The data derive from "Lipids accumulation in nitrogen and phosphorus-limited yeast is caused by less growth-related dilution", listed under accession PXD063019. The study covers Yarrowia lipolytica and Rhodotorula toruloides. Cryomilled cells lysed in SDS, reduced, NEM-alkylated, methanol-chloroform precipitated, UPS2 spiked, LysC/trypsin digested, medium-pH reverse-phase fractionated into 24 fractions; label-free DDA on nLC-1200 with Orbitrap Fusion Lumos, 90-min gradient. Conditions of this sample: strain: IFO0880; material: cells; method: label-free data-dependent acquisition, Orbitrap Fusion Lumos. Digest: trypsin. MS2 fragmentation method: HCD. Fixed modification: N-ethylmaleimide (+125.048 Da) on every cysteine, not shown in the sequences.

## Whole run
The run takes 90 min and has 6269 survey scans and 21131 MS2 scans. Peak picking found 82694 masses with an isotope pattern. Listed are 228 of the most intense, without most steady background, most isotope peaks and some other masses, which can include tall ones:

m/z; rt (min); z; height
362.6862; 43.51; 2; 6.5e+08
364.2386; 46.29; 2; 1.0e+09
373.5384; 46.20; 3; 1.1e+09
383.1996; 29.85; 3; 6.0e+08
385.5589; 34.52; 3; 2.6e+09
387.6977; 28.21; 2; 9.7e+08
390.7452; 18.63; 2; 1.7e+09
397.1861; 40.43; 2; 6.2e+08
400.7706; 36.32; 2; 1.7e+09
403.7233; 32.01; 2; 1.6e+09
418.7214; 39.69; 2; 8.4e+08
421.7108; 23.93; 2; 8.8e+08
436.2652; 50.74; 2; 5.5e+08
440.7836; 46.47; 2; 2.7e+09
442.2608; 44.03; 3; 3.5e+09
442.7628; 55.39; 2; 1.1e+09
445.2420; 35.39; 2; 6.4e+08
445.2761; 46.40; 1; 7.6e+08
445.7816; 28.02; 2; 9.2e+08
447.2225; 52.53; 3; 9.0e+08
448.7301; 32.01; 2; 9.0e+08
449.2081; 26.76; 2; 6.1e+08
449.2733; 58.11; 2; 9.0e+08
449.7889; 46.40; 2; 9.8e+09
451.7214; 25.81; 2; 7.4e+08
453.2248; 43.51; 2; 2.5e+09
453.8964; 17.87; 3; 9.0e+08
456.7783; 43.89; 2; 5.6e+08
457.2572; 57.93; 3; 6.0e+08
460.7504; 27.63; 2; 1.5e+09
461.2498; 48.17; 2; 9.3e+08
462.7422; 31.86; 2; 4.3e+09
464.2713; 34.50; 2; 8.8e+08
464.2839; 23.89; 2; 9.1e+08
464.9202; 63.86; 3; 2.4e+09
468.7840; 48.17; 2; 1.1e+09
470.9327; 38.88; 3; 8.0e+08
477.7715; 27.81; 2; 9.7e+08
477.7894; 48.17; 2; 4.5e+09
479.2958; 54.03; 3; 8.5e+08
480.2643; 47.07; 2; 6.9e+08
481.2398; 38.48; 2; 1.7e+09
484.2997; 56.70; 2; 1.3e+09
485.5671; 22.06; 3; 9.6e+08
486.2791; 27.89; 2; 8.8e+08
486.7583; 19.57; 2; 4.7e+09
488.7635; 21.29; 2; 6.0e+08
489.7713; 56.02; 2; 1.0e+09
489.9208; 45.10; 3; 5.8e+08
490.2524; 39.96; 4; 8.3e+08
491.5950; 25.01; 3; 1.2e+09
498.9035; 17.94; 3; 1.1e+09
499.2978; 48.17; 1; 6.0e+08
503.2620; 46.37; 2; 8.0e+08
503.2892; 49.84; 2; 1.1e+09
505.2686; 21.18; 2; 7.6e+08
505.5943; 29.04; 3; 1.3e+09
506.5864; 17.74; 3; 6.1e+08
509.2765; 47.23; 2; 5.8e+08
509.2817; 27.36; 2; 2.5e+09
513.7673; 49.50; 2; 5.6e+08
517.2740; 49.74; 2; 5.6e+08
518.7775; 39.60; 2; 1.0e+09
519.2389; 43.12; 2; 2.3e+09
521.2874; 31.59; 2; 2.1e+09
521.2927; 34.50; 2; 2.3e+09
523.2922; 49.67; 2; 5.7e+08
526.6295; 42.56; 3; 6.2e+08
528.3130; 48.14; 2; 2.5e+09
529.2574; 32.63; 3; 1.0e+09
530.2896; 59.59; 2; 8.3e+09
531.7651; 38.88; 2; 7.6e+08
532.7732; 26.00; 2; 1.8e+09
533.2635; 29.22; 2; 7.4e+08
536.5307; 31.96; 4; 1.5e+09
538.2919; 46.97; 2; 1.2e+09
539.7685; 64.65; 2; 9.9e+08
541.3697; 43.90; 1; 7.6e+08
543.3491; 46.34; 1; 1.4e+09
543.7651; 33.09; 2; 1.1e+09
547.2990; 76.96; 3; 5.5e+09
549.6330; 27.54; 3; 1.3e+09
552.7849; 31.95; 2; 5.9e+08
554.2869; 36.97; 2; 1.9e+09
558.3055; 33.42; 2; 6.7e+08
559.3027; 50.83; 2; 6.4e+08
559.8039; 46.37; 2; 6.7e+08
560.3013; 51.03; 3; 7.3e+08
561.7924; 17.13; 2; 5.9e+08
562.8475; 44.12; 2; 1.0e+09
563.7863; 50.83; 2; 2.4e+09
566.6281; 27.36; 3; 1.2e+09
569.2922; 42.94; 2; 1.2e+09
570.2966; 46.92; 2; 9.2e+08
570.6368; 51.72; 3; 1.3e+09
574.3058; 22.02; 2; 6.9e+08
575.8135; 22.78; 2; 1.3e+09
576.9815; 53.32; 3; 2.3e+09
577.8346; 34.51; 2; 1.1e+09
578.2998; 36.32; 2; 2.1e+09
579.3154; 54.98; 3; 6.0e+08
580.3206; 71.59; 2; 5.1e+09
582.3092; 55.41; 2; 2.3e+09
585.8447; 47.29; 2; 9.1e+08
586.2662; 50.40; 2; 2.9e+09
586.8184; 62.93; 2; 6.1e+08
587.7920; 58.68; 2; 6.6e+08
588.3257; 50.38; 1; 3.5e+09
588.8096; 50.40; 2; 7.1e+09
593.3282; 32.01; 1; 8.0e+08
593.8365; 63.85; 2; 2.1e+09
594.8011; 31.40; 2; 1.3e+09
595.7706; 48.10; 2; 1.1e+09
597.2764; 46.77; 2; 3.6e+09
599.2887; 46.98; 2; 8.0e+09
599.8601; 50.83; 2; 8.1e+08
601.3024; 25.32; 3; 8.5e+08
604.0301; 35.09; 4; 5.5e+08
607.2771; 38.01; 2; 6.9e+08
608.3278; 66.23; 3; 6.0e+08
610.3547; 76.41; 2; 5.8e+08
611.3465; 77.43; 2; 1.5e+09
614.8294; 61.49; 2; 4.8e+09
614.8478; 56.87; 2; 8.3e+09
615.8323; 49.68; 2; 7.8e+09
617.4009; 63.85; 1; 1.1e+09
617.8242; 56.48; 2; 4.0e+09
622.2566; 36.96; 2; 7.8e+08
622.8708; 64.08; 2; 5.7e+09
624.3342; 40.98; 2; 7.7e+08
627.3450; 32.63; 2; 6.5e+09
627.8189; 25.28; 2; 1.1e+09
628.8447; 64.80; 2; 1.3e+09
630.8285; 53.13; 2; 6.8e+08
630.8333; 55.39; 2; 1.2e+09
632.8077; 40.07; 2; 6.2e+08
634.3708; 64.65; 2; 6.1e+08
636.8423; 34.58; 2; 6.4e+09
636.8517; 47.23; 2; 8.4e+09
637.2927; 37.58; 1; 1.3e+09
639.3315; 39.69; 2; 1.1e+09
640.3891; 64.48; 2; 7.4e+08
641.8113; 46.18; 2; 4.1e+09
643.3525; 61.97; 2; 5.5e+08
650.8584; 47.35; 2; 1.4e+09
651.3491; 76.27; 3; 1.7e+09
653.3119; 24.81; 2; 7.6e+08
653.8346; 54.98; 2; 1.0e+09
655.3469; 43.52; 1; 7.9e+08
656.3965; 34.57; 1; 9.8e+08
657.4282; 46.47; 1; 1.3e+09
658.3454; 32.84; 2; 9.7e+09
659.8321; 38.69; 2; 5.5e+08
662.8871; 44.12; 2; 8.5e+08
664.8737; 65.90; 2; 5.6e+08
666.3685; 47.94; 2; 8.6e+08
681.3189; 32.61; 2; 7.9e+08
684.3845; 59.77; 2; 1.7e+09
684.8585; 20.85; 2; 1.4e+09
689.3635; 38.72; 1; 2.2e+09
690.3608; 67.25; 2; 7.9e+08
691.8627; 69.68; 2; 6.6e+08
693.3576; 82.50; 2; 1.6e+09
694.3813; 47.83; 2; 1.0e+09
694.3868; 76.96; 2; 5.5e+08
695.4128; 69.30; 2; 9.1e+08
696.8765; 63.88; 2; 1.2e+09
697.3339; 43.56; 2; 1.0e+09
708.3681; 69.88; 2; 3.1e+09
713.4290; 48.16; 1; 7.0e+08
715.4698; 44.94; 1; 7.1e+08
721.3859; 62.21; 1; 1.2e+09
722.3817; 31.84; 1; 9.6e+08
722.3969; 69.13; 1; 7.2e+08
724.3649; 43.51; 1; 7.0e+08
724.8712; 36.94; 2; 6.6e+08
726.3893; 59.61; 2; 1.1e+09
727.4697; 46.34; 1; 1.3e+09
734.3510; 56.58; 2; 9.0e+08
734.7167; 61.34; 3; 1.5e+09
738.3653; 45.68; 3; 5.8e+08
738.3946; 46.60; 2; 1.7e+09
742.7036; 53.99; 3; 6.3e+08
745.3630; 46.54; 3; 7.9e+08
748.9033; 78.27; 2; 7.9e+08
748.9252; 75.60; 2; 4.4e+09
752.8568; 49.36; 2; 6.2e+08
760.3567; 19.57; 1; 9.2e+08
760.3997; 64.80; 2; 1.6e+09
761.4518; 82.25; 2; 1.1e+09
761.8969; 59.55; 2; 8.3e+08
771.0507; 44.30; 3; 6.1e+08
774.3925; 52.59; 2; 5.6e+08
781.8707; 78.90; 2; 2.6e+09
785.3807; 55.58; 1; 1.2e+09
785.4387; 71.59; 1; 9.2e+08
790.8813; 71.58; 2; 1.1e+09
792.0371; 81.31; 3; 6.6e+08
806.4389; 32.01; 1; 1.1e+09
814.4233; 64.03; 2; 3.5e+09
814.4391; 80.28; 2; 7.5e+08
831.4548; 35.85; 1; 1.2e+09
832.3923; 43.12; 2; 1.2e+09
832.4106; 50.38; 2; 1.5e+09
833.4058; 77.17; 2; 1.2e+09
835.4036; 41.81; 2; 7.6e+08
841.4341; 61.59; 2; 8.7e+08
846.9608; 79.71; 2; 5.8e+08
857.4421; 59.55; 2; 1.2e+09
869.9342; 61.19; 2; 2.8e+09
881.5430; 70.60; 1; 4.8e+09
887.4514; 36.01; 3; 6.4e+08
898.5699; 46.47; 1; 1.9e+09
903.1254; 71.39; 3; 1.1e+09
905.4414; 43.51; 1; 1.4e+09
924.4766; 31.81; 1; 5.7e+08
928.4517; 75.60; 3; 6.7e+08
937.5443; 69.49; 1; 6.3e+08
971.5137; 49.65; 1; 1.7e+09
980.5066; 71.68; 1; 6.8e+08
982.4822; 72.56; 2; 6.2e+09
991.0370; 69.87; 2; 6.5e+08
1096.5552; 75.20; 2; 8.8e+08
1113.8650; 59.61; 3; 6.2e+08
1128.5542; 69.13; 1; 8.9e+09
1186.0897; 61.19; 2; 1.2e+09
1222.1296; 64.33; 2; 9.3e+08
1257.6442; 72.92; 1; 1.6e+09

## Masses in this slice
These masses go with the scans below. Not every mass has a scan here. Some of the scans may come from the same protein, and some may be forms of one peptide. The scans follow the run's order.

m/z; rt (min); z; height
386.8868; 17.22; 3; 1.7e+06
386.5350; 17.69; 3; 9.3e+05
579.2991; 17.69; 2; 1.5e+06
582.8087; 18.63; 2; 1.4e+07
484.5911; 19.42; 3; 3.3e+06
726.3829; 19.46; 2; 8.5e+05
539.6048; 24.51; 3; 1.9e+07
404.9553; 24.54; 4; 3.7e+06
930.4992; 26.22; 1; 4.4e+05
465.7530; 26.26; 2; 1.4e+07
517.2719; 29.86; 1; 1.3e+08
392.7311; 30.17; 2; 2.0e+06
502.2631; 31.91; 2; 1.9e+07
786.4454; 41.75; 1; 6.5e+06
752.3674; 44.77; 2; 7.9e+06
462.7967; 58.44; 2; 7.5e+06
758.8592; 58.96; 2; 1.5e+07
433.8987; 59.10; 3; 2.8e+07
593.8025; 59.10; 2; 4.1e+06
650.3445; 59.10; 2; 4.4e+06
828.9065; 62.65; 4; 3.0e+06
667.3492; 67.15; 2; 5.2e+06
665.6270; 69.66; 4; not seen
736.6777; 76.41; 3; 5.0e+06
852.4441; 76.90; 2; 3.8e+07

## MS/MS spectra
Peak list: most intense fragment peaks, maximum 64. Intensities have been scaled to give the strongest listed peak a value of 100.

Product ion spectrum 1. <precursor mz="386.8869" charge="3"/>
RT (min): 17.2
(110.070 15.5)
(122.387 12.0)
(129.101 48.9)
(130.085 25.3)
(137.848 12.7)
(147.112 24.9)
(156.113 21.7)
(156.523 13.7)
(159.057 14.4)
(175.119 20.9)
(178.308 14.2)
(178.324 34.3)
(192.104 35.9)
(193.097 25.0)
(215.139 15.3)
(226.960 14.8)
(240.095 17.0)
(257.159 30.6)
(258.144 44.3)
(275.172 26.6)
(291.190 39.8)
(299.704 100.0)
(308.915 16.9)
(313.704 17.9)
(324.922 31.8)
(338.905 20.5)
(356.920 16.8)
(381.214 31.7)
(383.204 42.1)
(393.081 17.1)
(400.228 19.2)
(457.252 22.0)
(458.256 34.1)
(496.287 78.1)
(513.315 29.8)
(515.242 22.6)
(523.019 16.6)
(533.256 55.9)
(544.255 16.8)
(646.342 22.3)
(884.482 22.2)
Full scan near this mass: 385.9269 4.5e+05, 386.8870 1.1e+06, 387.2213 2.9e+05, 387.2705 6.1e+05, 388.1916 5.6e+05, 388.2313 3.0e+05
Fragment annotation:
m/z 147.112: y(1) +K
m/z 275.172: y(2) +Q
m/z 533.256: y(4) +EE
m/z 646.342: y(5) +L
m/z 400.228: b(3) +KRD
m/z 513.315: b(4) +L
m/z 257.159: b(4)++
m/z 313.704: b(5)++ +L
m/z 884.482: b(7) +EE
m/z 129.101: y(1)-H2O
m/z 130.085: y(1)-NH3
m/z 258.144: y(2)-NH3
m/z 515.242: y(4)-H2O
m/z 383.204: b(3)-NH3
m/z 192.104: b(3)-NH3++
m/z 496.287: b(4)-NH3
m/z 381.214: precursor-NH3+++
Top hit: KRDLLEEQK (0.85)
Protein: BY PROTMAP: gi|342320593|gb|EGU12533.1| Ribosome biogenesis protein tsr1 [Rhodotorula glutinis ATCC 204091] (FGENESH: predicted gene_12.9, A0A0K3CM15)

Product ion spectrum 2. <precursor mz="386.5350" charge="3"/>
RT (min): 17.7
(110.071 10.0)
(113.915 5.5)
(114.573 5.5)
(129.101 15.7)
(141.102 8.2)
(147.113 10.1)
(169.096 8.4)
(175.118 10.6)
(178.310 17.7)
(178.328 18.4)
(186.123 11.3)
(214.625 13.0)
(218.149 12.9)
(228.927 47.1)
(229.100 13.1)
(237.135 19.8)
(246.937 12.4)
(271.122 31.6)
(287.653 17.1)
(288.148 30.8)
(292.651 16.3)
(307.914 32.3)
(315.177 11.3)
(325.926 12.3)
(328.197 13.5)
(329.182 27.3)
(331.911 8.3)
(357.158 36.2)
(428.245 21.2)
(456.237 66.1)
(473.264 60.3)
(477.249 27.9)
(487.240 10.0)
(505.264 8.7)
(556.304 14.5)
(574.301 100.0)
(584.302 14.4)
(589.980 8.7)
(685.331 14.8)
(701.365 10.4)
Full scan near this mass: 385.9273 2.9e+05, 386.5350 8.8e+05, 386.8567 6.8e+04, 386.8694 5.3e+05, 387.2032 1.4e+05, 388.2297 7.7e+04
Fragment annotation:
m/z 147.113: y(1) +K
m/z 218.149: y(2) +A
m/z 477.249: y(4) +MQ
m/z 574.301: y(5) +P
m/z 287.653: y(5)++
m/z 288.148: b(2) +MR
m/z 456.237: b(4) +PA
m/z 584.302: b(5) +Q
m/z 292.651: b(5)++
m/z 129.101: y(1)-H2O
m/z 328.197: y(3)-H2O
m/z 329.182: y(3)-NH3
m/z 685.331: y(6)-NH3
m/z 505.264: y(9)-NH3++
m/z 271.122: b(2)-NH3
m/z 428.245: a(4)
m/z 556.304: a(5)
m/z 141.102: internal PA-CO
m/z 169.096: internal PA
m/z 229.100: internal PM
m/z 357.158: internal QPM
Top hit: MRPAQPMQAK (0.95)
Protein: Uncharacterized protein (FGENESH: predicted gene_11.324, A0A0K3CMQ6)

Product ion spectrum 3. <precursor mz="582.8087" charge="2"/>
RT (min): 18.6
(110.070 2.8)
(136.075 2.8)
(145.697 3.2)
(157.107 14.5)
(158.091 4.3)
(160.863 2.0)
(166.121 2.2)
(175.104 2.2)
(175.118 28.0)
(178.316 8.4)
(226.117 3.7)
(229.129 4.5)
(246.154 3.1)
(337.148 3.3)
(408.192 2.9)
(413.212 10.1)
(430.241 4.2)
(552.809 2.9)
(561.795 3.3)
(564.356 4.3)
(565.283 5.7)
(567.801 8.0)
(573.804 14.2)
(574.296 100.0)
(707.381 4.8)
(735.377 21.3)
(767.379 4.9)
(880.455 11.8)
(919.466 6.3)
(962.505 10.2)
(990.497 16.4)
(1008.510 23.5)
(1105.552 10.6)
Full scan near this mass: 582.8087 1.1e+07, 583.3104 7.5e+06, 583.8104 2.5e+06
Fragment annotation:
m/z 175.118: y(1) +R
m/z 246.154: y(2) +A
m/z 430.241: y(4) +PS
m/z 767.379: y(7) +SSY
m/z 880.455: y(8) +L
m/z 1008.510: y(9) +Q
m/z 735.377: b(6)
m/z 919.466: b(8) +PS
m/z 990.497: b(9) +A
m/z 157.107: y(1)-H2O
m/z 158.091: y(1)-NH3
m/z 229.129: y(2)-NH3
m/z 413.212: y(4)-NH3
m/z 707.381: a(6)
m/z 962.505: a(9)
m/z 573.804: precursor-H2O++
m/z 574.296: precursor-NH3++
m/z 136.075: imm Y
Top hit: RQLSSYPSAR (0.99)
Protein: BY PROTMAP: gi|342320593|gb|EGU12533.1| Ribosome biogenesis protein tsr1 [Rhodotorula glutinis ATCC 204091] (FGENESH: predicted gene_12.9, A0A0K3CM15)

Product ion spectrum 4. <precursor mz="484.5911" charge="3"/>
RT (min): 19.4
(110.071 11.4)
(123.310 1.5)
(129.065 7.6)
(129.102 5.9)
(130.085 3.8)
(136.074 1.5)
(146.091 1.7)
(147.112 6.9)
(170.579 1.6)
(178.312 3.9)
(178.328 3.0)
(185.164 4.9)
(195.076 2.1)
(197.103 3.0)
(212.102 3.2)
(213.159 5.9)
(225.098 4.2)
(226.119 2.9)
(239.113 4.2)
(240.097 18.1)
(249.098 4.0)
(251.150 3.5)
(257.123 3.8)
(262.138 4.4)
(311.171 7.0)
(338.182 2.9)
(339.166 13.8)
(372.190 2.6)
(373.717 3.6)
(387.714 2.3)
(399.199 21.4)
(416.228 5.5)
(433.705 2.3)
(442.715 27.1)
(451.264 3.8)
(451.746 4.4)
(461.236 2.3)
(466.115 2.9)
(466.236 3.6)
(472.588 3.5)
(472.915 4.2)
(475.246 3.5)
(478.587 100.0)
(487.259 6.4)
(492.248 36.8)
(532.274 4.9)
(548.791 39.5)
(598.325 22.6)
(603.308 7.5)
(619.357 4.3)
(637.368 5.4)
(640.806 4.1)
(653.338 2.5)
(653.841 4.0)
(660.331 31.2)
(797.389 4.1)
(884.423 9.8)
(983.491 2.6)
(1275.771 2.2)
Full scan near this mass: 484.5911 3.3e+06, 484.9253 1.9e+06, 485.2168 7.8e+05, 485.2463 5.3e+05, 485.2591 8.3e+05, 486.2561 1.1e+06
Fragment annotation:
m/z 147.112: y(1) +K
m/z 262.138: y(2) +D
m/z 461.236: y(4) +AQ
m/z 532.274: y(5) +A
m/z 603.308: y(6) +A
m/z 660.331: y(7) +G
m/z 797.389: y(8) +H
m/z 399.199: y(8)++
m/z 884.423: y(9) +S
m/z 442.715: y(9)++
m/z 983.491: y(10) +V
m/z 492.248: y(10)++
m/z 548.791: y(11)++ +L
m/z 598.325: y(12)++ +V
m/z 257.123: b(2) +QQ
m/z 653.338: b(13)++
m/z 129.102: y(1)-H2O
m/z 130.085: y(1)-NH3
m/z 372.190: y(3)-H2O
m/z 433.705: y(9)-H2O++
m/z 653.841: y(13)-NH3++
m/z 239.113: b(2)-H2O
m/z 240.097: b(2)-NH3
m/z 338.182: b(3)-H2O
m/z 339.166: b(3)-NH3
m/z 451.264: b(4)-H2O
m/z 637.368: b(6)-H2O
m/z 387.714: b(7)-H2O++
m/z 416.228: b(8)-H2O++
m/z 451.746: b(9)-H2O++
m/z 478.587: precursor-H2O+++
m/z 129.065: internal GA
m/z 185.164: internal VL-CO
m/z 197.103: internal SH-CO
m/z 213.159: internal VL
m/z 225.098: internal SH
m/z 110.071: imm H
Top hit: QQVLVSHGAAAQDK (0.99)
Protein: Serine/threonine-protein kinase RIO1 (FGENESH: predicted gene_11.179, A0A0K3CM95)

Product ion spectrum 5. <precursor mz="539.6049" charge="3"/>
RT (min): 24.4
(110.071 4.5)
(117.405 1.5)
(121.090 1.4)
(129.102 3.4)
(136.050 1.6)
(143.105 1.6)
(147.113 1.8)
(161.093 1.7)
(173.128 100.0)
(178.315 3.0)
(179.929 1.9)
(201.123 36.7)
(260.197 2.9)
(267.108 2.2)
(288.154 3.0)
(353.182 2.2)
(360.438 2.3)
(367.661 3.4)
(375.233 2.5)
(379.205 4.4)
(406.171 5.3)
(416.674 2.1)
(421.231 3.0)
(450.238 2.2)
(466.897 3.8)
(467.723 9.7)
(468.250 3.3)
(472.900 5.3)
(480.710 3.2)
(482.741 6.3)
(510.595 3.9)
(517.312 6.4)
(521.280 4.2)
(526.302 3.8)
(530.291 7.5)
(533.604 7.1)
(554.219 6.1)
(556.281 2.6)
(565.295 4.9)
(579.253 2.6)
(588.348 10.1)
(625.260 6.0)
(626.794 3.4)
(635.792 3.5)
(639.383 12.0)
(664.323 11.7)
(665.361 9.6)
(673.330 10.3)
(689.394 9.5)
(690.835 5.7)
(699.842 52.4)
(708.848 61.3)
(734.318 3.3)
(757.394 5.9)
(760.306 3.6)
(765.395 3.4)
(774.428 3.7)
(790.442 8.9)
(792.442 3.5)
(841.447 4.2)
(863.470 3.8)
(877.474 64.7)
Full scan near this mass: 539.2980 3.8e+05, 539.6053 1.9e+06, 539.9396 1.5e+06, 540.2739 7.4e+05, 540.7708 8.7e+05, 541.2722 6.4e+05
Fragment annotation:
m/z 147.113: y(1) +K
m/z 260.197: y(2) +I
m/z 526.302: y(4) +EH
m/z 639.383: y(5) +L
m/z 792.442: y(6) +H[Oxidation]
m/z 863.470: y(7) +A
m/z 565.295: y(9)++ +HE
m/z 673.330: y(11)++ +SE
m/z 708.848: y(12)++ +A
m/z 472.900: y(12)+++
m/z 765.395: y(13)++ +L
m/z 510.595: y(13)+++
m/z 201.123: b(2) +SL
m/z 129.102: y(1)-H2O
m/z 774.428: y(6)-H2O
m/z 556.281: y(9)-H2O++
m/z 664.323: y(11)-H2O++
m/z 699.842: y(12)-H2O++
m/z 480.710: b(9)-H2O++
m/z 173.128: a(2)
m/z 533.604: precursor-H2O+++
m/z 267.108: internal EH
m/z 110.071: imm H
Top hit: SLASEHEAH[Oxidation]LEHIK (0.90)
Protein: FGENESH: predicted gene_3.229 protein (FGENESH: predicted gene_3.229, A0A0K3CBB0)

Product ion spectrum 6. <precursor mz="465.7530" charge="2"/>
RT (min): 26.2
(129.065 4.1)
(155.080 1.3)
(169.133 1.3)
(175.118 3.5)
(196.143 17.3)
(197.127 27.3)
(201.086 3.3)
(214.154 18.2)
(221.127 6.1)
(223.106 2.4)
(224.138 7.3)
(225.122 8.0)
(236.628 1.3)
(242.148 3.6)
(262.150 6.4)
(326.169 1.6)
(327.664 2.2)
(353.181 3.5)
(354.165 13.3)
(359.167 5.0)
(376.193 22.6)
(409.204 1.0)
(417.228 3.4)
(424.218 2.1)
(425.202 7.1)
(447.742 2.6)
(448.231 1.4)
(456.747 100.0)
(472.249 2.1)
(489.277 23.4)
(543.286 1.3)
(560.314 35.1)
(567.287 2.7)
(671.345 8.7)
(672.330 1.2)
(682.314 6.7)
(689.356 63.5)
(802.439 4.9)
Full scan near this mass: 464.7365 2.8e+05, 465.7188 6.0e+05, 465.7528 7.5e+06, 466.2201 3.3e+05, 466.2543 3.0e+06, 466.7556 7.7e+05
Fragment annotation:
m/z 175.118: y(1) +R
m/z 262.150: y(2) +S
m/z 376.193: y(3) +N
m/z 489.277: y(4) +L
m/z 560.314: y(5) +A
m/z 689.356: y(6) +E
m/z 802.439: y(7) +I
m/z 242.148: b(2) +QI
m/z 359.167: y(3)-NH3
m/z 472.249: y(4)-NH3
m/z 236.628: y(4)-NH3++
m/z 543.286: y(5)-NH3
m/z 671.345: y(6)-H2O
m/z 672.330: y(6)-NH3
m/z 224.138: b(2)-H2O
m/z 225.122: b(2)-NH3
m/z 353.181: b(3)-H2O
m/z 354.165: b(3)-NH3
m/z 424.218: b(4)-H2O
m/z 425.202: b(4)-NH3
m/z 214.154: a(2)
m/z 456.747: precursor-H2O++
m/z 201.086: internal EA
Top hit: QIEALNSR (0.99)
Protein: Structural maintenance of chromosomes protein (AAT19DRAFT_14182, A0A2T0AAX7)

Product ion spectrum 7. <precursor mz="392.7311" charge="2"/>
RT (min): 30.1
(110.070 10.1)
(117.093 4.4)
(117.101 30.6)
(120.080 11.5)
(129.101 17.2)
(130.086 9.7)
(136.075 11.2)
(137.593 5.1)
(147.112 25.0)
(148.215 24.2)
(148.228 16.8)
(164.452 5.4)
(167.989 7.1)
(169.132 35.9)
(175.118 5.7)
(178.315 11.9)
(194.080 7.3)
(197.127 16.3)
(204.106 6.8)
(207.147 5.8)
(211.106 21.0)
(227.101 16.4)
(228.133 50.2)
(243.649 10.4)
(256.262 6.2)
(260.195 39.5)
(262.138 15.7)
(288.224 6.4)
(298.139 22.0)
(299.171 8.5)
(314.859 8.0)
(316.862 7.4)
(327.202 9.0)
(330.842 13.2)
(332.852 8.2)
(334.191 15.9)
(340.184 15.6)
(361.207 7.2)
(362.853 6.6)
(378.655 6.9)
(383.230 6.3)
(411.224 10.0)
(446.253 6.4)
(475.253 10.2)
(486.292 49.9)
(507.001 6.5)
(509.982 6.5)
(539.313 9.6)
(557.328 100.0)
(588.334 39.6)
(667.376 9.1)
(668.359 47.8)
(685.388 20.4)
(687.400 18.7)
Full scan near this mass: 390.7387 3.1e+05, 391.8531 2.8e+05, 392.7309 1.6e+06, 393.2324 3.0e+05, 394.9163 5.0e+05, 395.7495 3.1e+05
Fragment annotation:
m/z 147.112: y(1) +K
m/z 260.195: y(2) +L
m/z 486.292: y(4) +PE
m/z 243.649: y(4)++
m/z 557.328: y(5) +A
m/z 685.388: y(6) +Q
m/z 228.133: b(2) +VQ
m/z 299.171: b(3) +A
m/z 129.101: y(1)-H2O
m/z 130.086: y(1)-NH3
m/z 539.313: y(5)-H2O
m/z 667.376: y(6)-H2O
m/z 668.359: y(6)-NH3
m/z 334.191: y(6)-H2O++
m/z 211.106: b(2)-NH3
m/z 227.101: internal PE
m/z 298.139: internal APE
m/z 340.184: internal PEL
m/z 411.224: internal APEL
Top hit: VQAPELK (0.95)
Protein: Small nuclear ribonucleoprotein G (Rt10032_c01g0213, A0A511K889)

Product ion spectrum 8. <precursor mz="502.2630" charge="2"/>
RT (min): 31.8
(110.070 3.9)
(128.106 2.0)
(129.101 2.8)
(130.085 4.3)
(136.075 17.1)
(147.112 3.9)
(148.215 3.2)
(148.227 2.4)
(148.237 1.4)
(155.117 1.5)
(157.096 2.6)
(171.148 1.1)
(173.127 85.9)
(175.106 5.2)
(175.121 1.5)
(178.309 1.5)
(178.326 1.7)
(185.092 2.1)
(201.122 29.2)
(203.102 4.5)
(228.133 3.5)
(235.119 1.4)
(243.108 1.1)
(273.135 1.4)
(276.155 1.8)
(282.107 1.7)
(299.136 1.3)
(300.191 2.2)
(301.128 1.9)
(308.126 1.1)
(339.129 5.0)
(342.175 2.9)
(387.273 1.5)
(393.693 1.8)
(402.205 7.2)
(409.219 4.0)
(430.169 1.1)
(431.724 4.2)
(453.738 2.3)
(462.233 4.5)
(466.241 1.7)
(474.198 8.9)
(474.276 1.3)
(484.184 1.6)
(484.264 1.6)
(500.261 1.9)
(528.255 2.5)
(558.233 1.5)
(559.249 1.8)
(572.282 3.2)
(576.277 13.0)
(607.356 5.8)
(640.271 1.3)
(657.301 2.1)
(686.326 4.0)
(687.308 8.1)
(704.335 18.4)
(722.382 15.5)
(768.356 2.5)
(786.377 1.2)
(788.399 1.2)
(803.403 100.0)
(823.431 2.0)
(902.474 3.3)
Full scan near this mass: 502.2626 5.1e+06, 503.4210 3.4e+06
Fragment annotation:
m/z 147.112: y(1) +K
m/z 276.155: y(2) +E
m/z 462.233: y(3) +W
m/z 576.277: y(4) +N
m/z 704.335: y(5) +Q
m/z 803.403: y(6) +V
m/z 402.205: y(6)++
m/z 902.474: y(7) +V
m/z 201.122: b(2) +TV
m/z 300.191: b(3) +V
m/z 129.101: y(1)-H2O
m/z 130.085: y(1)-NH3
m/z 559.249: y(4)-NH3
m/z 686.326: y(5)-H2O
m/z 687.308: y(5)-NH3
m/z 786.377: y(6)-NH3
m/z 393.693: y(6)-NH3++
m/z 173.127: a(2)
m/z 228.133: internal VQ
m/z 243.108: internal QN
m/z 273.135: internal NW-CO
m/z 301.128: internal NW
m/z 342.175: internal VQN
m/z 430.169: internal NWE
m/z 528.255: internal VQNW
m/z 558.233: internal QNWE
Top hit: TVVQNWEK (0.99)
Protein: BY PROTMAP: gi|342320593|gb|EGU12533.1| Ribosome biogenesis protein tsr1 [Rhodotorula glutinis ATCC 204091] (FGENESH: predicted gene_12.9, A0A0K3CM15)

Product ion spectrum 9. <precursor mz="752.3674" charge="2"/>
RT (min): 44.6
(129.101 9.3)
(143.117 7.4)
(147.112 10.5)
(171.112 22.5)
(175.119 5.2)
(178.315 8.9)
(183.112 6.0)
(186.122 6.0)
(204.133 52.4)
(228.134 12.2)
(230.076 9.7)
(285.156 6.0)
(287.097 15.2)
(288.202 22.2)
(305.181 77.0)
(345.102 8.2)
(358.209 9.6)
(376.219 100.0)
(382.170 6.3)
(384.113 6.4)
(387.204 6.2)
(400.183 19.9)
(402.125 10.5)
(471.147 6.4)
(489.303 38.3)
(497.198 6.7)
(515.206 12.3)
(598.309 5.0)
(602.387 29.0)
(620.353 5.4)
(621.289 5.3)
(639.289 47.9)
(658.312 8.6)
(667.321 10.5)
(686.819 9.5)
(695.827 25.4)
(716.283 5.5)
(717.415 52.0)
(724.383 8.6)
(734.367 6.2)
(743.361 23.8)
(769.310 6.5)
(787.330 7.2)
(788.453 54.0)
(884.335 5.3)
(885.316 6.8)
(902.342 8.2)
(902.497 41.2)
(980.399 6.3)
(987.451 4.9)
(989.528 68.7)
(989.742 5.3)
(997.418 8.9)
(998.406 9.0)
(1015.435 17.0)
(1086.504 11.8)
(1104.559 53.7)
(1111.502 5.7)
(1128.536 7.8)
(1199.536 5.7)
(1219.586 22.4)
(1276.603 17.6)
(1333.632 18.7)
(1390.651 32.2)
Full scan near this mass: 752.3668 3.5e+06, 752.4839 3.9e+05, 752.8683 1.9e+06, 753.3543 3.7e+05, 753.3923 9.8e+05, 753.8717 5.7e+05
Fragment annotation:
m/z 147.112: y(1) +K
m/z 204.133: y(2) +G
m/z 305.181: y(3) +T
m/z 376.219: y(4) +A
m/z 489.303: y(5) +L
m/z 602.387: y(6) +L
m/z 717.415: y(7) +D
m/z 788.453: y(8) +A
m/z 902.497: y(9) +N
m/z 989.528: y(10) +S
m/z 1104.559: y(11) +D
m/z 1219.586: y(12) +D
m/z 1276.603: y(13) +G
m/z 1333.632: y(14) +G
m/z 667.321: y(14)++
m/z 1390.651: y(15) +G
m/z 695.827: y(15)++
m/z 171.112: b(2) +LG
m/z 228.134: b(3) +G
m/z 285.156: b(4) +G
m/z 400.183: b(5) +D
m/z 515.206: b(6) +D
m/z 716.283: b(8) +SN
m/z 787.330: b(9) +A
m/z 902.342: b(10) +D
m/z 1015.435: b(11) +L
m/z 1128.536: b(12) +L
m/z 1199.536: b(13) +A
m/z 129.101: y(1)-H2O
m/z 358.209: y(4)-H2O
m/z 658.312: y(14)-H2O++
m/z 686.819: y(15)-H2O++
m/z 382.170: b(5)-H2O
m/z 497.198: b(6)-H2O
m/z 769.310: b(9)-H2O
m/z 884.335: b(10)-H2O
m/z 885.316: b(10)-NH3
m/z 997.418: b(11)-H2O
m/z 998.406: b(11)-NH3
m/z 1111.502: b(12)-NH3
m/z 143.117: a(2)
m/z 743.361: precursor-H2O++
m/z 230.076: internal GGD
m/z 287.097: internal GGGD
m/z 345.102: internal GGDD
Top hit: LGGGDDSNADLLATGK (0.99)
Protein: Uncharacterized protein (FGENESH: predicted gene_11.324, A0A0K3CMQ6)

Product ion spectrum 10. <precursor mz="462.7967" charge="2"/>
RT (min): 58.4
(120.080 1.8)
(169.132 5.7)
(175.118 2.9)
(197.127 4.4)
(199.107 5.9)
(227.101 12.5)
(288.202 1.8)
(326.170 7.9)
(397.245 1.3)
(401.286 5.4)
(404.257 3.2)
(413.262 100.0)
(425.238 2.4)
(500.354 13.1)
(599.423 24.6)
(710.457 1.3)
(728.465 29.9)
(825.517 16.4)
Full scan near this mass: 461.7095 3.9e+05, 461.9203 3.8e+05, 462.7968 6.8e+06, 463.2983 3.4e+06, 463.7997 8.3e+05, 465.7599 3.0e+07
Fragment annotation:
m/z 175.118: y(1) +R
m/z 288.202: y(2) +I
m/z 401.286: y(3) +L
m/z 500.354: y(4) +V
m/z 599.423: y(5) +V
m/z 728.465: y(6) +E
m/z 825.517: y(7) +P
m/z 413.262: y(7)++
m/z 197.127: b(2) +VP
m/z 326.170: b(3) +E
m/z 425.238: b(4) +V
m/z 710.457: y(6)-H2O
m/z 404.257: y(7)-H2O++
m/z 169.132: a(2)
m/z 397.245: a(4)
m/z 199.107: internal PE-CO
m/z 227.101: internal PE
Top hit: VPEVVLIR (0.99)
Protein: 60S ribosomal export protein NMD3 (FGENESH: predicted gene_2.119, A0A0K3C5W7)

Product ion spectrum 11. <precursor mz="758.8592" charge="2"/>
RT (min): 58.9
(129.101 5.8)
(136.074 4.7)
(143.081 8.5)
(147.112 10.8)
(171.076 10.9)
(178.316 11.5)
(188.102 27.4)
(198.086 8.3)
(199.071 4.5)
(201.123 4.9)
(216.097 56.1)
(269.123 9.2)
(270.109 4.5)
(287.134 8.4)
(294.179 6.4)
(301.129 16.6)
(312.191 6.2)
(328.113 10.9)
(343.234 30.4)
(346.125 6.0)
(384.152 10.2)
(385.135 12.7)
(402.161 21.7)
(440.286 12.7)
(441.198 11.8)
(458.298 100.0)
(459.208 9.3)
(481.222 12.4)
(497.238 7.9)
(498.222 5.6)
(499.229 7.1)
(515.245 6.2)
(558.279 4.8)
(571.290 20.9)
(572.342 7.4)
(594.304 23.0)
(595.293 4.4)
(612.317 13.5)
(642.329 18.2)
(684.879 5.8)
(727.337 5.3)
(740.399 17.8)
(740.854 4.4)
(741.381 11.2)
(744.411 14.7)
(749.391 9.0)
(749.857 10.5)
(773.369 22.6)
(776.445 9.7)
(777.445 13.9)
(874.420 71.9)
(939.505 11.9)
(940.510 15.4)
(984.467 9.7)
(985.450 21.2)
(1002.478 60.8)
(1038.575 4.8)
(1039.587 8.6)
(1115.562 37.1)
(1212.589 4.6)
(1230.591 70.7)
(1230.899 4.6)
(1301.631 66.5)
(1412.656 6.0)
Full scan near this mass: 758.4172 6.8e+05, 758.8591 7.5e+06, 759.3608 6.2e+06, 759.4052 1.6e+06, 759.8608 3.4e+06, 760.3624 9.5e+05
Fragment annotation:
m/z 147.112: y(1) +K
m/z 343.234: y(3) +PV
m/z 571.290: y(4) +C
m/z 642.329: y(5) +A
m/z 773.369: y(6) +M
m/z 874.420: y(7) +T
m/z 1002.478: y(8) +Q
m/z 1115.562: y(9) +L
m/z 558.279: y(9)++
m/z 1230.591: y(10) +D
m/z 1301.631: y(11) +A
m/z 216.097: b(2) +NT
m/z 287.134: b(3) +A
m/z 402.161: b(4) +D
m/z 515.245: b(5) +L
m/z 129.101: y(1)-H2O
m/z 984.467: y(8)-H2O
m/z 985.450: y(8)-NH3
m/z 1212.589: y(10)-H2O
m/z 198.086: b(2)-H2O
m/z 199.071: b(2)-NH3
m/z 269.123: b(3)-H2O
m/z 270.109: b(3)-NH3
m/z 384.152: b(4)-H2O
m/z 385.135: b(4)-NH3
m/z 497.238: b(5)-H2O
m/z 498.222: b(5)-NH3
m/z 727.337: b(7)-NH3
m/z 188.102: a(2)
m/z 749.857: precursor-H2O++
Top hit: NTADLQTMACPVK (0.99)
Protein: BY PROTMAP: gi|342320593|gb|EGU12533.1| Ribosome biogenesis protein tsr1 [Rhodotorula glutinis ATCC 204091] (FGENESH: predicted gene_12.9, A0A0K3CM15)

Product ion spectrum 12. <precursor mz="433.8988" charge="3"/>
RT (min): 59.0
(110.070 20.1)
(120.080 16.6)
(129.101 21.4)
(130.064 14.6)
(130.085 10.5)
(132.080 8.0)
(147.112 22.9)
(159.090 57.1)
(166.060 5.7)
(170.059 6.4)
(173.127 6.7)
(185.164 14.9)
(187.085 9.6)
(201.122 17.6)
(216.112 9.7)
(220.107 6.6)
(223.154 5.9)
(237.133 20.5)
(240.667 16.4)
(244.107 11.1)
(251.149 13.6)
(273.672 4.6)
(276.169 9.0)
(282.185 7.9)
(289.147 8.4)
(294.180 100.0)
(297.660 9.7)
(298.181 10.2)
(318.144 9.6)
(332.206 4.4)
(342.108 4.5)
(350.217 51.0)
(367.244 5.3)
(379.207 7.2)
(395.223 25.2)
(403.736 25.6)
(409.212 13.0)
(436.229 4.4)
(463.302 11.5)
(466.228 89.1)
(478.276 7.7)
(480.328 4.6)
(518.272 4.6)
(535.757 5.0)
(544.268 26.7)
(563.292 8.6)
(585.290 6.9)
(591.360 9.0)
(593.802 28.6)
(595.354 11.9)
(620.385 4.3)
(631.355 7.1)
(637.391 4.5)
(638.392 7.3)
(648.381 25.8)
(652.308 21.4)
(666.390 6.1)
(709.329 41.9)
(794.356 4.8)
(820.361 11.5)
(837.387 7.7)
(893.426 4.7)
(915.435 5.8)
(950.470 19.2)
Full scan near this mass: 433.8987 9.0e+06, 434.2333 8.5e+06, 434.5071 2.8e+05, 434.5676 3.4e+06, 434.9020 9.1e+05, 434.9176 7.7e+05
Fragment annotation:
m/z 147.112: y(1) +K
m/z 294.180: y(2) +F
m/z 409.212: y(3) +D
m/z 466.228: y(4) +G
m/z 652.308: y(5) +W
m/z 709.329: y(6) +G
m/z 837.387: y(7) +Q
m/z 950.470: y(8) +L
m/z 544.268: y(9)++ +H
m/z 593.802: y(10)++ +V
m/z 350.217: b(3) +LVH
m/z 463.302: b(4) +L
m/z 591.360: b(5) +Q
m/z 648.381: b(6) +G
m/z 129.101: y(1)-H2O
m/z 130.085: y(1)-NH3
m/z 276.169: y(2)-H2O
m/z 318.144: y(5)-NH3++
m/z 820.361: y(7)-NH3
m/z 535.757: y(9)-NH3++
m/z 585.290: y(10)-NH3++
m/z 332.206: b(3)-H2O
m/z 631.355: b(6)-NH3
m/z 185.164: a(2)
m/z 620.385: a(6)
m/z 216.112: internal GW-CO
m/z 223.154: internal HL-CO
m/z 237.133: internal VH
m/z 244.107: internal GW
m/z 251.149: internal HL
m/z 379.207: internal HLQ
m/z 436.229: internal HLQG
m/z 478.276: internal VHLQ
m/z 110.070: imm H
m/z 120.080: imm F
m/z 159.090: imm W
Top hit: LVHLQGWGDFK (0.99)
Protein: BY PROTMAP: gi|342320593|gb|EGU12533.1| Ribosome biogenesis protein tsr1 [Rhodotorula glutinis ATCC 204091] (FGENESH: predicted gene_12.9, A0A0K3CM15)

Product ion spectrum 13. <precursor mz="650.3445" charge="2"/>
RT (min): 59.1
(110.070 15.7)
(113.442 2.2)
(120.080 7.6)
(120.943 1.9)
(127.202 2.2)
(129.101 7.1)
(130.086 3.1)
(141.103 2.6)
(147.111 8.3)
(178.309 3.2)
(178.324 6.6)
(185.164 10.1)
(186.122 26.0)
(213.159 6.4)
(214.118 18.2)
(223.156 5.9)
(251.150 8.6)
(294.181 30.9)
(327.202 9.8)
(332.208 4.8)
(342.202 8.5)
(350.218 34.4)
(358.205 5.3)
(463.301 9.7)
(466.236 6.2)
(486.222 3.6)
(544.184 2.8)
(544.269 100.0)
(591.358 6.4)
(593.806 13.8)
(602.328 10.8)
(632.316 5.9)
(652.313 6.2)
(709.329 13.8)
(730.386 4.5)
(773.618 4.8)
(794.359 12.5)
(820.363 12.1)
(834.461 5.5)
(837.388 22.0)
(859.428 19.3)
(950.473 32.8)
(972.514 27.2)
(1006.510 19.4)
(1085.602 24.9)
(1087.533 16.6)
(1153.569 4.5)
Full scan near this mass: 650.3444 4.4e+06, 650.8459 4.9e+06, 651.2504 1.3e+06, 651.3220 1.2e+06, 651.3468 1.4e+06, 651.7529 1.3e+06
Same neutral mass as scan 12, at another charge and at about the same time. Shared peaks include that scan's y(1), y(2), y(5), y(6), y(7), y(8), y(9)++ and y(10)++.
Fragment annotation:
m/z 147.111: y(1) +K
m/z 294.181: y(2) +F
m/z 652.313: y(5) +WGD
m/z 709.329: y(6) +G
m/z 837.388: y(7) +Q
m/z 950.473: y(8) +L
m/z 1087.533: y(9) +H
m/z 544.269: y(9)++
m/z 593.806: y(10)++ +V
m/z 213.159: b(2) +LV
m/z 350.218: b(3) +H
m/z 463.301: b(4) +L
m/z 591.358: b(5) +Q
m/z 834.461: b(7) +GW
m/z 1006.510: b(9) +GD
m/z 1153.569: b(10) +F
m/z 129.101: y(1)-H2O
m/z 130.086: y(1)-NH3
m/z 820.363: y(7)-NH3
m/z 332.208: b(3)-H2O
m/z 185.164: a(2)
m/z 223.156: internal HL-CO
m/z 251.150: internal HL
m/z 110.070: imm H
m/z 120.080: imm F
Top hit: LVHLQGWGDFK (0.99)
Protein: BY PROTMAP: gi|342320593|gb|EGU12533.1| Ribosome biogenesis protein tsr1 [Rhodotorula glutinis ATCC 204091] (FGENESH: predicted gene_12.9, A0A0K3CM15)

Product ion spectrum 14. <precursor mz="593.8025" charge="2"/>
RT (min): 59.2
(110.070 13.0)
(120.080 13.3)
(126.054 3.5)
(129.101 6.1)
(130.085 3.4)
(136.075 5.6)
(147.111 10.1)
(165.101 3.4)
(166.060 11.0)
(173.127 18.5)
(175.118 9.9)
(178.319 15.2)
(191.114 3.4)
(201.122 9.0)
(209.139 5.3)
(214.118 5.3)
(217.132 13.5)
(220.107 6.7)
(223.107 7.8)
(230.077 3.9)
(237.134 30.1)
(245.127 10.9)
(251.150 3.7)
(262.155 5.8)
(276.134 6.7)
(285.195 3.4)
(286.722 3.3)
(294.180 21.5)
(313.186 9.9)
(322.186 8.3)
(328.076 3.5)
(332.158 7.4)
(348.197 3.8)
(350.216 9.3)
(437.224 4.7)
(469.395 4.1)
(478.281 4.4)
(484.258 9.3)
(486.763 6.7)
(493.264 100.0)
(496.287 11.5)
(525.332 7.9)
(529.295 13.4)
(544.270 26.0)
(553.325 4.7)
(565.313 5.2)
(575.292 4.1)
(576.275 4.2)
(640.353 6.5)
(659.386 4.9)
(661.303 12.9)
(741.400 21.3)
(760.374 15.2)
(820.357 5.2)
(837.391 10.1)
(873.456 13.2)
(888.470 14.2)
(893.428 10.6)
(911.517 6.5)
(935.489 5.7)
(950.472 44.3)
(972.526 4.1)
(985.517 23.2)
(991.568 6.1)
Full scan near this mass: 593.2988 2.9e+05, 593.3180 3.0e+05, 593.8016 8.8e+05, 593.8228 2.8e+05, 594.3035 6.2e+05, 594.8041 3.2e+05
Relative to scan 13, this peptide measures about 113.08 Da lighter. The two peak together, so the shorter may have broken off the longer in the ion source. Shared peaks include that scan's y(1), y(2), y(7), y(8) and y(9)++. Moved by the same mass: that scan's b(3) to 237.134 (b(2) here), b(4) to 350.216 (b(3) here), b(5) to 478.281 (b(4) here), b(9) to 893.428 (b(8) here).
Fragment annotation:
m/z 147.111: y(1) +K
m/z 294.180: y(2) +F
m/z 837.391: y(7)
m/z 950.472: y(8) +L
m/z 544.270: y(9)++ +H
m/z 237.134: b(2) +VH
m/z 350.216: b(3) +L
m/z 478.281: b(4) +Q
m/z 893.428: b(8)
m/z 129.101: y(1)-H2O
m/z 130.085: y(1)-NH3
m/z 820.357: y(7)-NH3
m/z 760.374: b(7)-H2O
m/z 209.139: a(2)
m/z 110.070: imm H
m/z 120.080: imm F
Top hit: VHLQGWGDFK (0.99)
Protein: BY PROTMAP: gi|342320593|gb|EGU12533.1| Ribosome biogenesis protein tsr1 [Rhodotorula glutinis ATCC 204091] (FGENESH: predicted gene_12.9, A0A0K3CM15)

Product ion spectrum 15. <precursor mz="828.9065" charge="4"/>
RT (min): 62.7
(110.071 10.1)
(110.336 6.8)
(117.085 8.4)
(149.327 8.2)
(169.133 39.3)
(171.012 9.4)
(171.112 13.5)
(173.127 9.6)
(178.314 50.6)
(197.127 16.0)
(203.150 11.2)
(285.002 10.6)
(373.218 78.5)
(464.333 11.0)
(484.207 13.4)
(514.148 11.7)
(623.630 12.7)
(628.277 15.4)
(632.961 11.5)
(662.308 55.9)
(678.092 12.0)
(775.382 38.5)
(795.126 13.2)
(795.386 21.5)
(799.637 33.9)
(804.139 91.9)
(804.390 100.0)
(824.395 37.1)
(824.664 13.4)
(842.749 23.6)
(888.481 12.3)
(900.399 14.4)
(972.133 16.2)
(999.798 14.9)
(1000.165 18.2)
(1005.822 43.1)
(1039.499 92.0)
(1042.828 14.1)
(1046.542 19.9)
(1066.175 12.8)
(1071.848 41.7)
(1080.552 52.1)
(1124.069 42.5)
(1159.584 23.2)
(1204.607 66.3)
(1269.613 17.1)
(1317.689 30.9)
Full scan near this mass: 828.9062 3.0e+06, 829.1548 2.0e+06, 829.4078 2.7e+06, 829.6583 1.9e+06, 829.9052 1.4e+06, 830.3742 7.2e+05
Fragment annotation:
m/z 373.218: y(3) +PTR
m/z 662.308: y(6) +SSD
m/z 775.382: y(7) +L
m/z 888.481: y(8) +L
m/z 1046.542: y(10) +GT
m/z 1204.607: y(12) +GT
m/z 1317.689: y(13) +I
m/z 1080.552: y(20)++
m/z 1124.069: y(21)++ +S
m/z 1159.584: y(22)++ +A
m/z 842.749: y(24)+++ +AH
m/z 972.133: y(28)+++
m/z 1005.822: y(29)+++ +T
m/z 1039.499: y(30)+++ +T
m/z 1071.848: y(31)+++ +P
m/z 804.139: y(31)++++
m/z 197.127: b(2) +VP
m/z 628.277: b(18)+++
m/z 1269.613: b(25)++
m/z 169.133: a(2)
m/z 824.395: precursor-H2O++++
m/z 171.112: internal IG
m/z 110.071: imm H
m/z 804.390: y(31)++++ iso1
Top hit: VPTTSADDAHASPDQH[Oxidation]VHLIGTGTLLSSDPTR (0.35); alternatively VPTTSADDAHASPDQHVH[Oxidation]LIGTGTLLSSDPTR (0.35)
Too few site-determining ions to place the modification firmly.
Protein: BY PROTMAP: gi|342320593|gb|EGU12533.1| Ribosome biogenesis protein tsr1 [Rhodotorula glutinis ATCC 204091] (FGENESH: predicted gene_12.9, A0A0K3CM15), if the peptide is right

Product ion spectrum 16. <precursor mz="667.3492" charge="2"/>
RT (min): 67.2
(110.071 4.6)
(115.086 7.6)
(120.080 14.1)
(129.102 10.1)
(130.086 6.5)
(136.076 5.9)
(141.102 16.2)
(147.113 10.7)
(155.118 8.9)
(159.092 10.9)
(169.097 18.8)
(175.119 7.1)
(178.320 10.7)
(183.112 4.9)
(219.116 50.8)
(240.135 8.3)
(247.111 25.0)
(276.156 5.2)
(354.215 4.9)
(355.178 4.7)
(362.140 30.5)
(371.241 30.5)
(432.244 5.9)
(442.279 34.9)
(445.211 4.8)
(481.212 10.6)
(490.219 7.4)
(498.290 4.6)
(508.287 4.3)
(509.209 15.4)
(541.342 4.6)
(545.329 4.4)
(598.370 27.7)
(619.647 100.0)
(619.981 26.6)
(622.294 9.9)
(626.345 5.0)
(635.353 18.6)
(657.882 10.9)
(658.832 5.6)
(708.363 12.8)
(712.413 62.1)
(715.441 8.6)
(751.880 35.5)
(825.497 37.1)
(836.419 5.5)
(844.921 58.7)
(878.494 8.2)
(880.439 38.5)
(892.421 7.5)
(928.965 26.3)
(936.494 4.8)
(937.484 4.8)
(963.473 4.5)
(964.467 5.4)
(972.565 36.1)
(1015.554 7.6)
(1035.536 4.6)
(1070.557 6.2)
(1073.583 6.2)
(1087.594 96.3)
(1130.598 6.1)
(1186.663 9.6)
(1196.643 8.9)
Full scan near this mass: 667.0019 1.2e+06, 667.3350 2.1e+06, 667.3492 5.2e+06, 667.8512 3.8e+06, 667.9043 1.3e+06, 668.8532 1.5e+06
Fragment annotation:
m/z 175.119: y(1) +R
m/z 371.241: y(3) +PV
m/z 442.279: y(4) +A
m/z 598.370: y(6) +GV
m/z 712.413: y(7) +N
m/z 825.497: y(8) +L
m/z 972.565: y(9) +F
m/z 1087.594: y(10) +D
m/z 1186.663: y(11) +V
m/z 247.111: b(2) +M[Oxidation]V
m/z 362.140: b(3) +D
m/z 509.209: b(4) +F
m/z 622.294: b(5) +L
m/z 892.421: b(8) +NGV
m/z 963.473: b(9) +A
m/z 354.215: y(3)-NH3
m/z 183.112: b(2)-CH4SO
m/z 445.211: b(4)-CH4SO
m/z 219.116: a(2)
m/z 481.212: a(4)
m/z 635.353: precursor-CH4SO++
m/z 141.102: internal AP-CO
m/z 169.097: internal AP
m/z 120.080: imm F
Top hit: M[Oxidation]VDFLNGVAPVR (0.99)
Protein: 60S ribosomal export protein NMD3 (FGENESH: predicted gene_2.119, A0A0K3C5W7)

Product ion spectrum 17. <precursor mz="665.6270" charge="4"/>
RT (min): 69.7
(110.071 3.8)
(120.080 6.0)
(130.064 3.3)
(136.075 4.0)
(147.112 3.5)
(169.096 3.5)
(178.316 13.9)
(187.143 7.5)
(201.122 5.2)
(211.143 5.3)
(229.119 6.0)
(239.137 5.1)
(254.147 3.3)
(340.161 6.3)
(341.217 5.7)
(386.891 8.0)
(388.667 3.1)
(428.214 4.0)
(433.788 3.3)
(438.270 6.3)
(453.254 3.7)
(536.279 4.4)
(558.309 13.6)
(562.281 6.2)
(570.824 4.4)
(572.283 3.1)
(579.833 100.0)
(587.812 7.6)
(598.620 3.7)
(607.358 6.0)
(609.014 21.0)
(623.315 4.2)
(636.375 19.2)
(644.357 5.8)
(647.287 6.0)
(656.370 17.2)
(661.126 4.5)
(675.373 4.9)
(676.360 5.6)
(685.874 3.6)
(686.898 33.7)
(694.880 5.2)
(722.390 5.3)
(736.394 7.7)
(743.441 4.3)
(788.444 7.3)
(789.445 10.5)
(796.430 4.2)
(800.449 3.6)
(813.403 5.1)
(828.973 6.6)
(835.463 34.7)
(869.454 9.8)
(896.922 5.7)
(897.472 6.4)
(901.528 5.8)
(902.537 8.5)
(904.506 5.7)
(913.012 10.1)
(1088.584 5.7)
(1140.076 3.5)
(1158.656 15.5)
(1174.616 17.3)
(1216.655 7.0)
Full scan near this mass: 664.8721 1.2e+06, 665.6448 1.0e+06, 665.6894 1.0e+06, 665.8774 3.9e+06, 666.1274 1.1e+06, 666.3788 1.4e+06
Fragment annotation:
m/z 147.112: y(1) +K
m/z 341.217: y(3) +PP
m/z 438.270: y(4) +P
m/z 636.375: y(6) +PT
m/z 1158.656: y(11)
m/z 579.833: y(11)++
m/z 386.891: y(11)+++
m/z 686.898: y(13)++ +TL
m/z 743.441: y(14)++ +L
m/z 828.973: y(16)++ +GN
m/z 913.012: y(18)++ +PA
m/z 609.014: y(18)+++
m/z 229.119: b(2) +LD
m/z 623.315: b(6)
m/z 736.394: b(7) +L
m/z 835.463: b(8) +V
m/z 1174.616: b(12)
m/z 587.812: b(12)++
m/z 644.357: b(13)++ +L
m/z 694.880: b(14)++ +T
m/z 675.373: b(20)+++
m/z 570.824: y(11)-H2O++
m/z 904.506: y(18)-NH3++
m/z 685.874: b(14)-H2O++
m/z 201.122: a(2)
m/z 661.126: precursor-H2O++++
m/z 169.096: internal PA
m/z 211.143: internal LP
m/z 340.161: internal PAGN
m/z 110.071: imm H
Top hit: LDISGHLVPAGNLTLPATRPPTPPPK (0.99)
Protein: Uncharacterized protein (FGENESH: predicted gene_11.324, A0A0K3CMQ6)

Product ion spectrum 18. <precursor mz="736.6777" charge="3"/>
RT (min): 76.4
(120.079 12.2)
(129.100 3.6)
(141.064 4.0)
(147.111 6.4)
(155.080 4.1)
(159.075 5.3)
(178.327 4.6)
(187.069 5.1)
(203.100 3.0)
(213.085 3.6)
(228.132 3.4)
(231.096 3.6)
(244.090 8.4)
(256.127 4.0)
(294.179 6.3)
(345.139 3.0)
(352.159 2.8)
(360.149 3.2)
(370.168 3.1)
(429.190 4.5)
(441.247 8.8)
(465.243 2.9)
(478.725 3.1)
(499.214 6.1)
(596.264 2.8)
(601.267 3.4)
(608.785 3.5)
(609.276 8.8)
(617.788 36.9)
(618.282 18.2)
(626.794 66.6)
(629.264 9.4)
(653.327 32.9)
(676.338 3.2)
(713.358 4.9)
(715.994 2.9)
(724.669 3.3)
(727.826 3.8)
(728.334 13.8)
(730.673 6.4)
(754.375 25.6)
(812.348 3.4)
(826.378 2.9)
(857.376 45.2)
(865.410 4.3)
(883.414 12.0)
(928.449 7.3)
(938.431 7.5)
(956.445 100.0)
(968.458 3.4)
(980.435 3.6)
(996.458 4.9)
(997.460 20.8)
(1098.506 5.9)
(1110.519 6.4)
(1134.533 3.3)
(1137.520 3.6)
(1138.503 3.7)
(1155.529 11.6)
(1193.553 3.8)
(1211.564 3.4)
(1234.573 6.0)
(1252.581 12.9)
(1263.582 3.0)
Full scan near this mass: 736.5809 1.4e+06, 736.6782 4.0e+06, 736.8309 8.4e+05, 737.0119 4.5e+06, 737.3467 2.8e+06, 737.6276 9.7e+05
Fragment annotation:
m/z 147.111: y(1) +K
m/z 294.179: y(2) +F
m/z 441.247: y(3) +F
m/z 653.327: y(5) +PD
m/z 754.375: y(6) +T
m/z 883.414: y(7) +E
m/z 997.460: y(8) +N
m/z 1098.506: y(9) +T
m/z 1155.529: y(10) +G
m/z 1252.581: y(11) +P
m/z 626.794: y(11)++
m/z 244.090: b(2) +DQ
m/z 345.139: b(3) +T
m/z 629.264: b(5) +FH
m/z 728.334: b(6) +V
m/z 857.376: b(7) +E
m/z 429.190: b(7)++
m/z 956.445: b(8) +V
m/z 478.725: b(8)++
m/z 1110.519: b(10) +PG
m/z 1211.564: b(11) +T
m/z 727.826: b(13)++ +NE
m/z 129.100: y(1)-H2O
m/z 865.410: y(7)-H2O
m/z 980.435: y(8)-NH3
m/z 1137.520: y(10)-H2O
m/z 1138.503: y(10)-NH3
m/z 1234.573: y(11)-H2O
m/z 617.788: y(11)-H2O++
m/z 618.282: y(11)-NH3++
m/z 938.431: b(8)-H2O
m/z 1193.553: b(11)-H2O
m/z 601.267: a(5)
m/z 928.449: a(8)
m/z 730.673: precursor-H2O+++
m/z 141.064: internal GT-H2O
m/z 155.080: internal PG
m/z 159.075: internal GT
m/z 203.100: internal ET-CO
m/z 213.085: internal PD
m/z 231.096: internal ET
m/z 256.127: internal PGT
m/z 370.168: internal PGTN
m/z 465.243: internal HVEV
m/z 499.214: internal PGTNE
m/z 120.079: imm F
Top hit: DQTFHVEVPGTNETPDFFK (0.99)
Protein: Uncharacterized protein (FGENESH: predicted gene_11.324, A0A0K3CMQ6)

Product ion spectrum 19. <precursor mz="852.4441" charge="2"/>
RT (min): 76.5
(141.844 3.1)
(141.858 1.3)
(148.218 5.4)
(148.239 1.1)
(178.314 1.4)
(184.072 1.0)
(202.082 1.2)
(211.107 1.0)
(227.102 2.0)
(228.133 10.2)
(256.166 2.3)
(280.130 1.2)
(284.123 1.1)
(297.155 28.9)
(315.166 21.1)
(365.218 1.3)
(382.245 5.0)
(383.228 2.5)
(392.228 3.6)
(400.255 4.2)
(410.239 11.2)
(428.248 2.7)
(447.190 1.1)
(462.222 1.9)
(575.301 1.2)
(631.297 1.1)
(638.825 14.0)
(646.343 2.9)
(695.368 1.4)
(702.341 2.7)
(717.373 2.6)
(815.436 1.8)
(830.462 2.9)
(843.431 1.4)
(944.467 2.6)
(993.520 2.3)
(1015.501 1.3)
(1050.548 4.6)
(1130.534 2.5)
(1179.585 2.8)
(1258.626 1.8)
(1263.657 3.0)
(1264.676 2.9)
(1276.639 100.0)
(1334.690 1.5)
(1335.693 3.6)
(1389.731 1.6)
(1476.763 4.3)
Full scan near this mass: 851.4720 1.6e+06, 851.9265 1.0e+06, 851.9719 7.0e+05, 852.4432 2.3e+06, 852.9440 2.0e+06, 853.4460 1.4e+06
Fragment annotation:
m/z 462.222: y(4)
m/z 575.301: y(5) +L
m/z 646.343: y(6) +A
m/z 717.373: y(7) +A
m/z 830.462: y(8) +L
m/z 993.520: y(9) +Y
m/z 1050.548: y(10) +G
m/z 1179.585: y(11) +E
m/z 1276.639: y(12) +P
m/z 638.825: y(12)++
m/z 1389.731: y(13) +I
m/z 695.368: y(13)++
m/z 1476.763: y(14) +S
m/z 228.133: b(2) +IN
m/z 315.166: b(3) +S
m/z 428.248: b(4) +I
m/z 1258.626: y(12)-H2O
m/z 211.107: b(2)-NH3
m/z 297.155: b(3)-H2O
m/z 410.239: b(4)-H2O
m/z 400.255: a(4)
m/z 843.431: precursor-H2O++
m/z 184.072: internal NS-H2O
m/z 202.082: internal NS
m/z 227.102: internal PE
m/z 256.166: internal LAA
m/z 284.123: internal PEG
m/z 447.190: internal PEGY
Top hit: INSIPEGYLAALEADK (0.99)
Protein: BY PROTMAP: gi|342320593|gb|EGU12533.1| Ribosome biogenesis protein tsr1 [Rhodotorula glutinis ATCC 204091] (FGENESH: predicted gene_12.9, A0A0K3CM15)

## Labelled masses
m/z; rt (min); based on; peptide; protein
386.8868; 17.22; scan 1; KRDLLEEQK; BY PROTMAP: gi|342320593|gb|EGU12533.1| Ribosome biogenesis protein tsr1 [Rhodotorula glutinis ATCC 204091] (A0A0K3CM15)
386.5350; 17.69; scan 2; MRPAQPMQAK; Uncharacterized protein (A0A0K3CMQ6)
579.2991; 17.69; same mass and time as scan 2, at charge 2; MRPAQPMQAK; Uncharacterized protein (A0A0K3CMQ6)
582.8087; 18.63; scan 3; RQLSSYPSAR; BY PROTMAP: gi|342320593|gb|EGU12533.1| Ribosome biogenesis protein tsr1 [Rhodotorula glutinis ATCC 204091] (A0A0K3CM15)
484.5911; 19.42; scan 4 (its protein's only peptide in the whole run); QQVLVSHGAAAQDK; Serine/threonine-protein kinase RIO1 (A0A0K3CM95) (rests on one peptide)
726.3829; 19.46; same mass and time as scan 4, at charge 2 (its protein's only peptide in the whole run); QQVLVSHGAAAQDK; Serine/threonine-protein kinase RIO1 (A0A0K3CM95) (rests on one peptide)
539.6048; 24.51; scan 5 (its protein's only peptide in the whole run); SLASEHEAH[Oxidation]LEHIK; FGENESH: predicted gene_3.229 protein (A0A0K3CBB0) (rests on one peptide)
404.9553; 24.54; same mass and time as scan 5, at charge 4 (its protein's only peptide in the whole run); SLASEHEAH[Oxidation]LEHIK; FGENESH: predicted gene_3.229 protein (A0A0K3CBB0) (rests on one peptide)
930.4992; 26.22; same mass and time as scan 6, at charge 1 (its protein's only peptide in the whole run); QIEALNSR; Structural maintenance of chromosomes protein (A0A2T0AAX7) (rests on one peptide)
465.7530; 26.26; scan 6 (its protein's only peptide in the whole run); QIEALNSR; Structural maintenance of chromosomes protein (A0A2T0AAX7) (rests on one peptide)
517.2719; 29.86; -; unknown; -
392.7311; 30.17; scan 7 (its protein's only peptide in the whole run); VQAPELK; Small nuclear ribonucleoprotein G (A0A511K889) (rests on one peptide)
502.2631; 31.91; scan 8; TVVQNWEK; BY PROTMAP: gi|342320593|gb|EGU12533.1| Ribosome biogenesis protein tsr1 [Rhodotorula glutinis ATCC 204091] (A0A0K3CM15)
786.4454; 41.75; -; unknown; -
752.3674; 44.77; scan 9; LGGGDDSNADLLATGK; Uncharacterized protein (A0A0K3CMQ6)
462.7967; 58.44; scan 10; VPEVVLIR; 60S ribosomal export protein NMD3 (A0A0K3C5W7)
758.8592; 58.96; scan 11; NTADLQTMACPVK; BY PROTMAP: gi|342320593|gb|EGU12533.1| Ribosome biogenesis protein tsr1 [Rhodotorula glutinis ATCC 204091] (A0A0K3CM15)
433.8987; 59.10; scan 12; LVHLQGWGDFK; BY PROTMAP: gi|342320593|gb|EGU12533.1| Ribosome biogenesis protein tsr1 [Rhodotorula glutinis ATCC 204091] (A0A0K3CM15)
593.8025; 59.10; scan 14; VHLQGWGDFK; BY PROTMAP: gi|342320593|gb|EGU12533.1| Ribosome biogenesis protein tsr1 [Rhodotorula glutinis ATCC 204091] (A0A0K3CM15)
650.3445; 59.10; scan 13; LVHLQGWGDFK; BY PROTMAP: gi|342320593|gb|EGU12533.1| Ribosome biogenesis protein tsr1 [Rhodotorula glutinis ATCC 204091] (A0A0K3CM15)
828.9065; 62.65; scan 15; VPTTSADDAHASPDQH[Oxidation]VHLIGTGTLLSSDPTR (only a guess); BY PROTMAP: gi|342320593|gb|EGU12533.1| Ribosome biogenesis protein tsr1 [Rhodotorula glutinis ATCC 204091] (A0A0K3CM15), if the peptide is right
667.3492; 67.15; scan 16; M[Oxidation]VDFLNGVAPVR; 60S ribosomal export protein NMD3 (A0A0K3C5W7)
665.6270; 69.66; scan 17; LDISGHLVPAGNLTLPATRPPTPPPK; Uncharacterized protein (A0A0K3CMQ6)
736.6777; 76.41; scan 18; DQTFHVEVPGTNETPDFFK; Uncharacterized protein (A0A0K3CMQ6)
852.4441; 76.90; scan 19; INSIPEGYLAALEADK; BY PROTMAP: gi|342320593|gb|EGU12533.1| Ribosome biogenesis protein tsr1 [Rhodotorula glutinis ATCC 204091] (A0A0K3CM15)

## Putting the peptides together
- Scans 1, 3, 8, 11, 12, 13, 14 and 19: 7 peptides of BY PROTMAP: gi|342320593|gb|EGU12533.1| Ribosome biogenesis protein tsr1 [Rhodotorula glutinis ATCC 204091] (FGENESH: predicted gene_12.9, A0A0K3CM15). These scans cover residues 339-348, 502-510, 778-788, 1412-1424, 1613-1620 and 1886-1901 of its 1957 residues. Scan 15 may belong here too.
- Scans 2, 9, 17 and 18: 4 peptides of Uncharacterized protein (FGENESH: predicted gene_11.324, A0A0K3CMQ6). These scans cover residues 438-463, 497-515, 526-541 and 632-641 of its 741 residues.
- Scans 10 and 16: 2 peptides of 60S ribosomal export protein NMD3 (FGENESH: predicted gene_2.119, A0A0K3C5W7). These scans cover residues 209-220 and 396-403 of its 535 residues.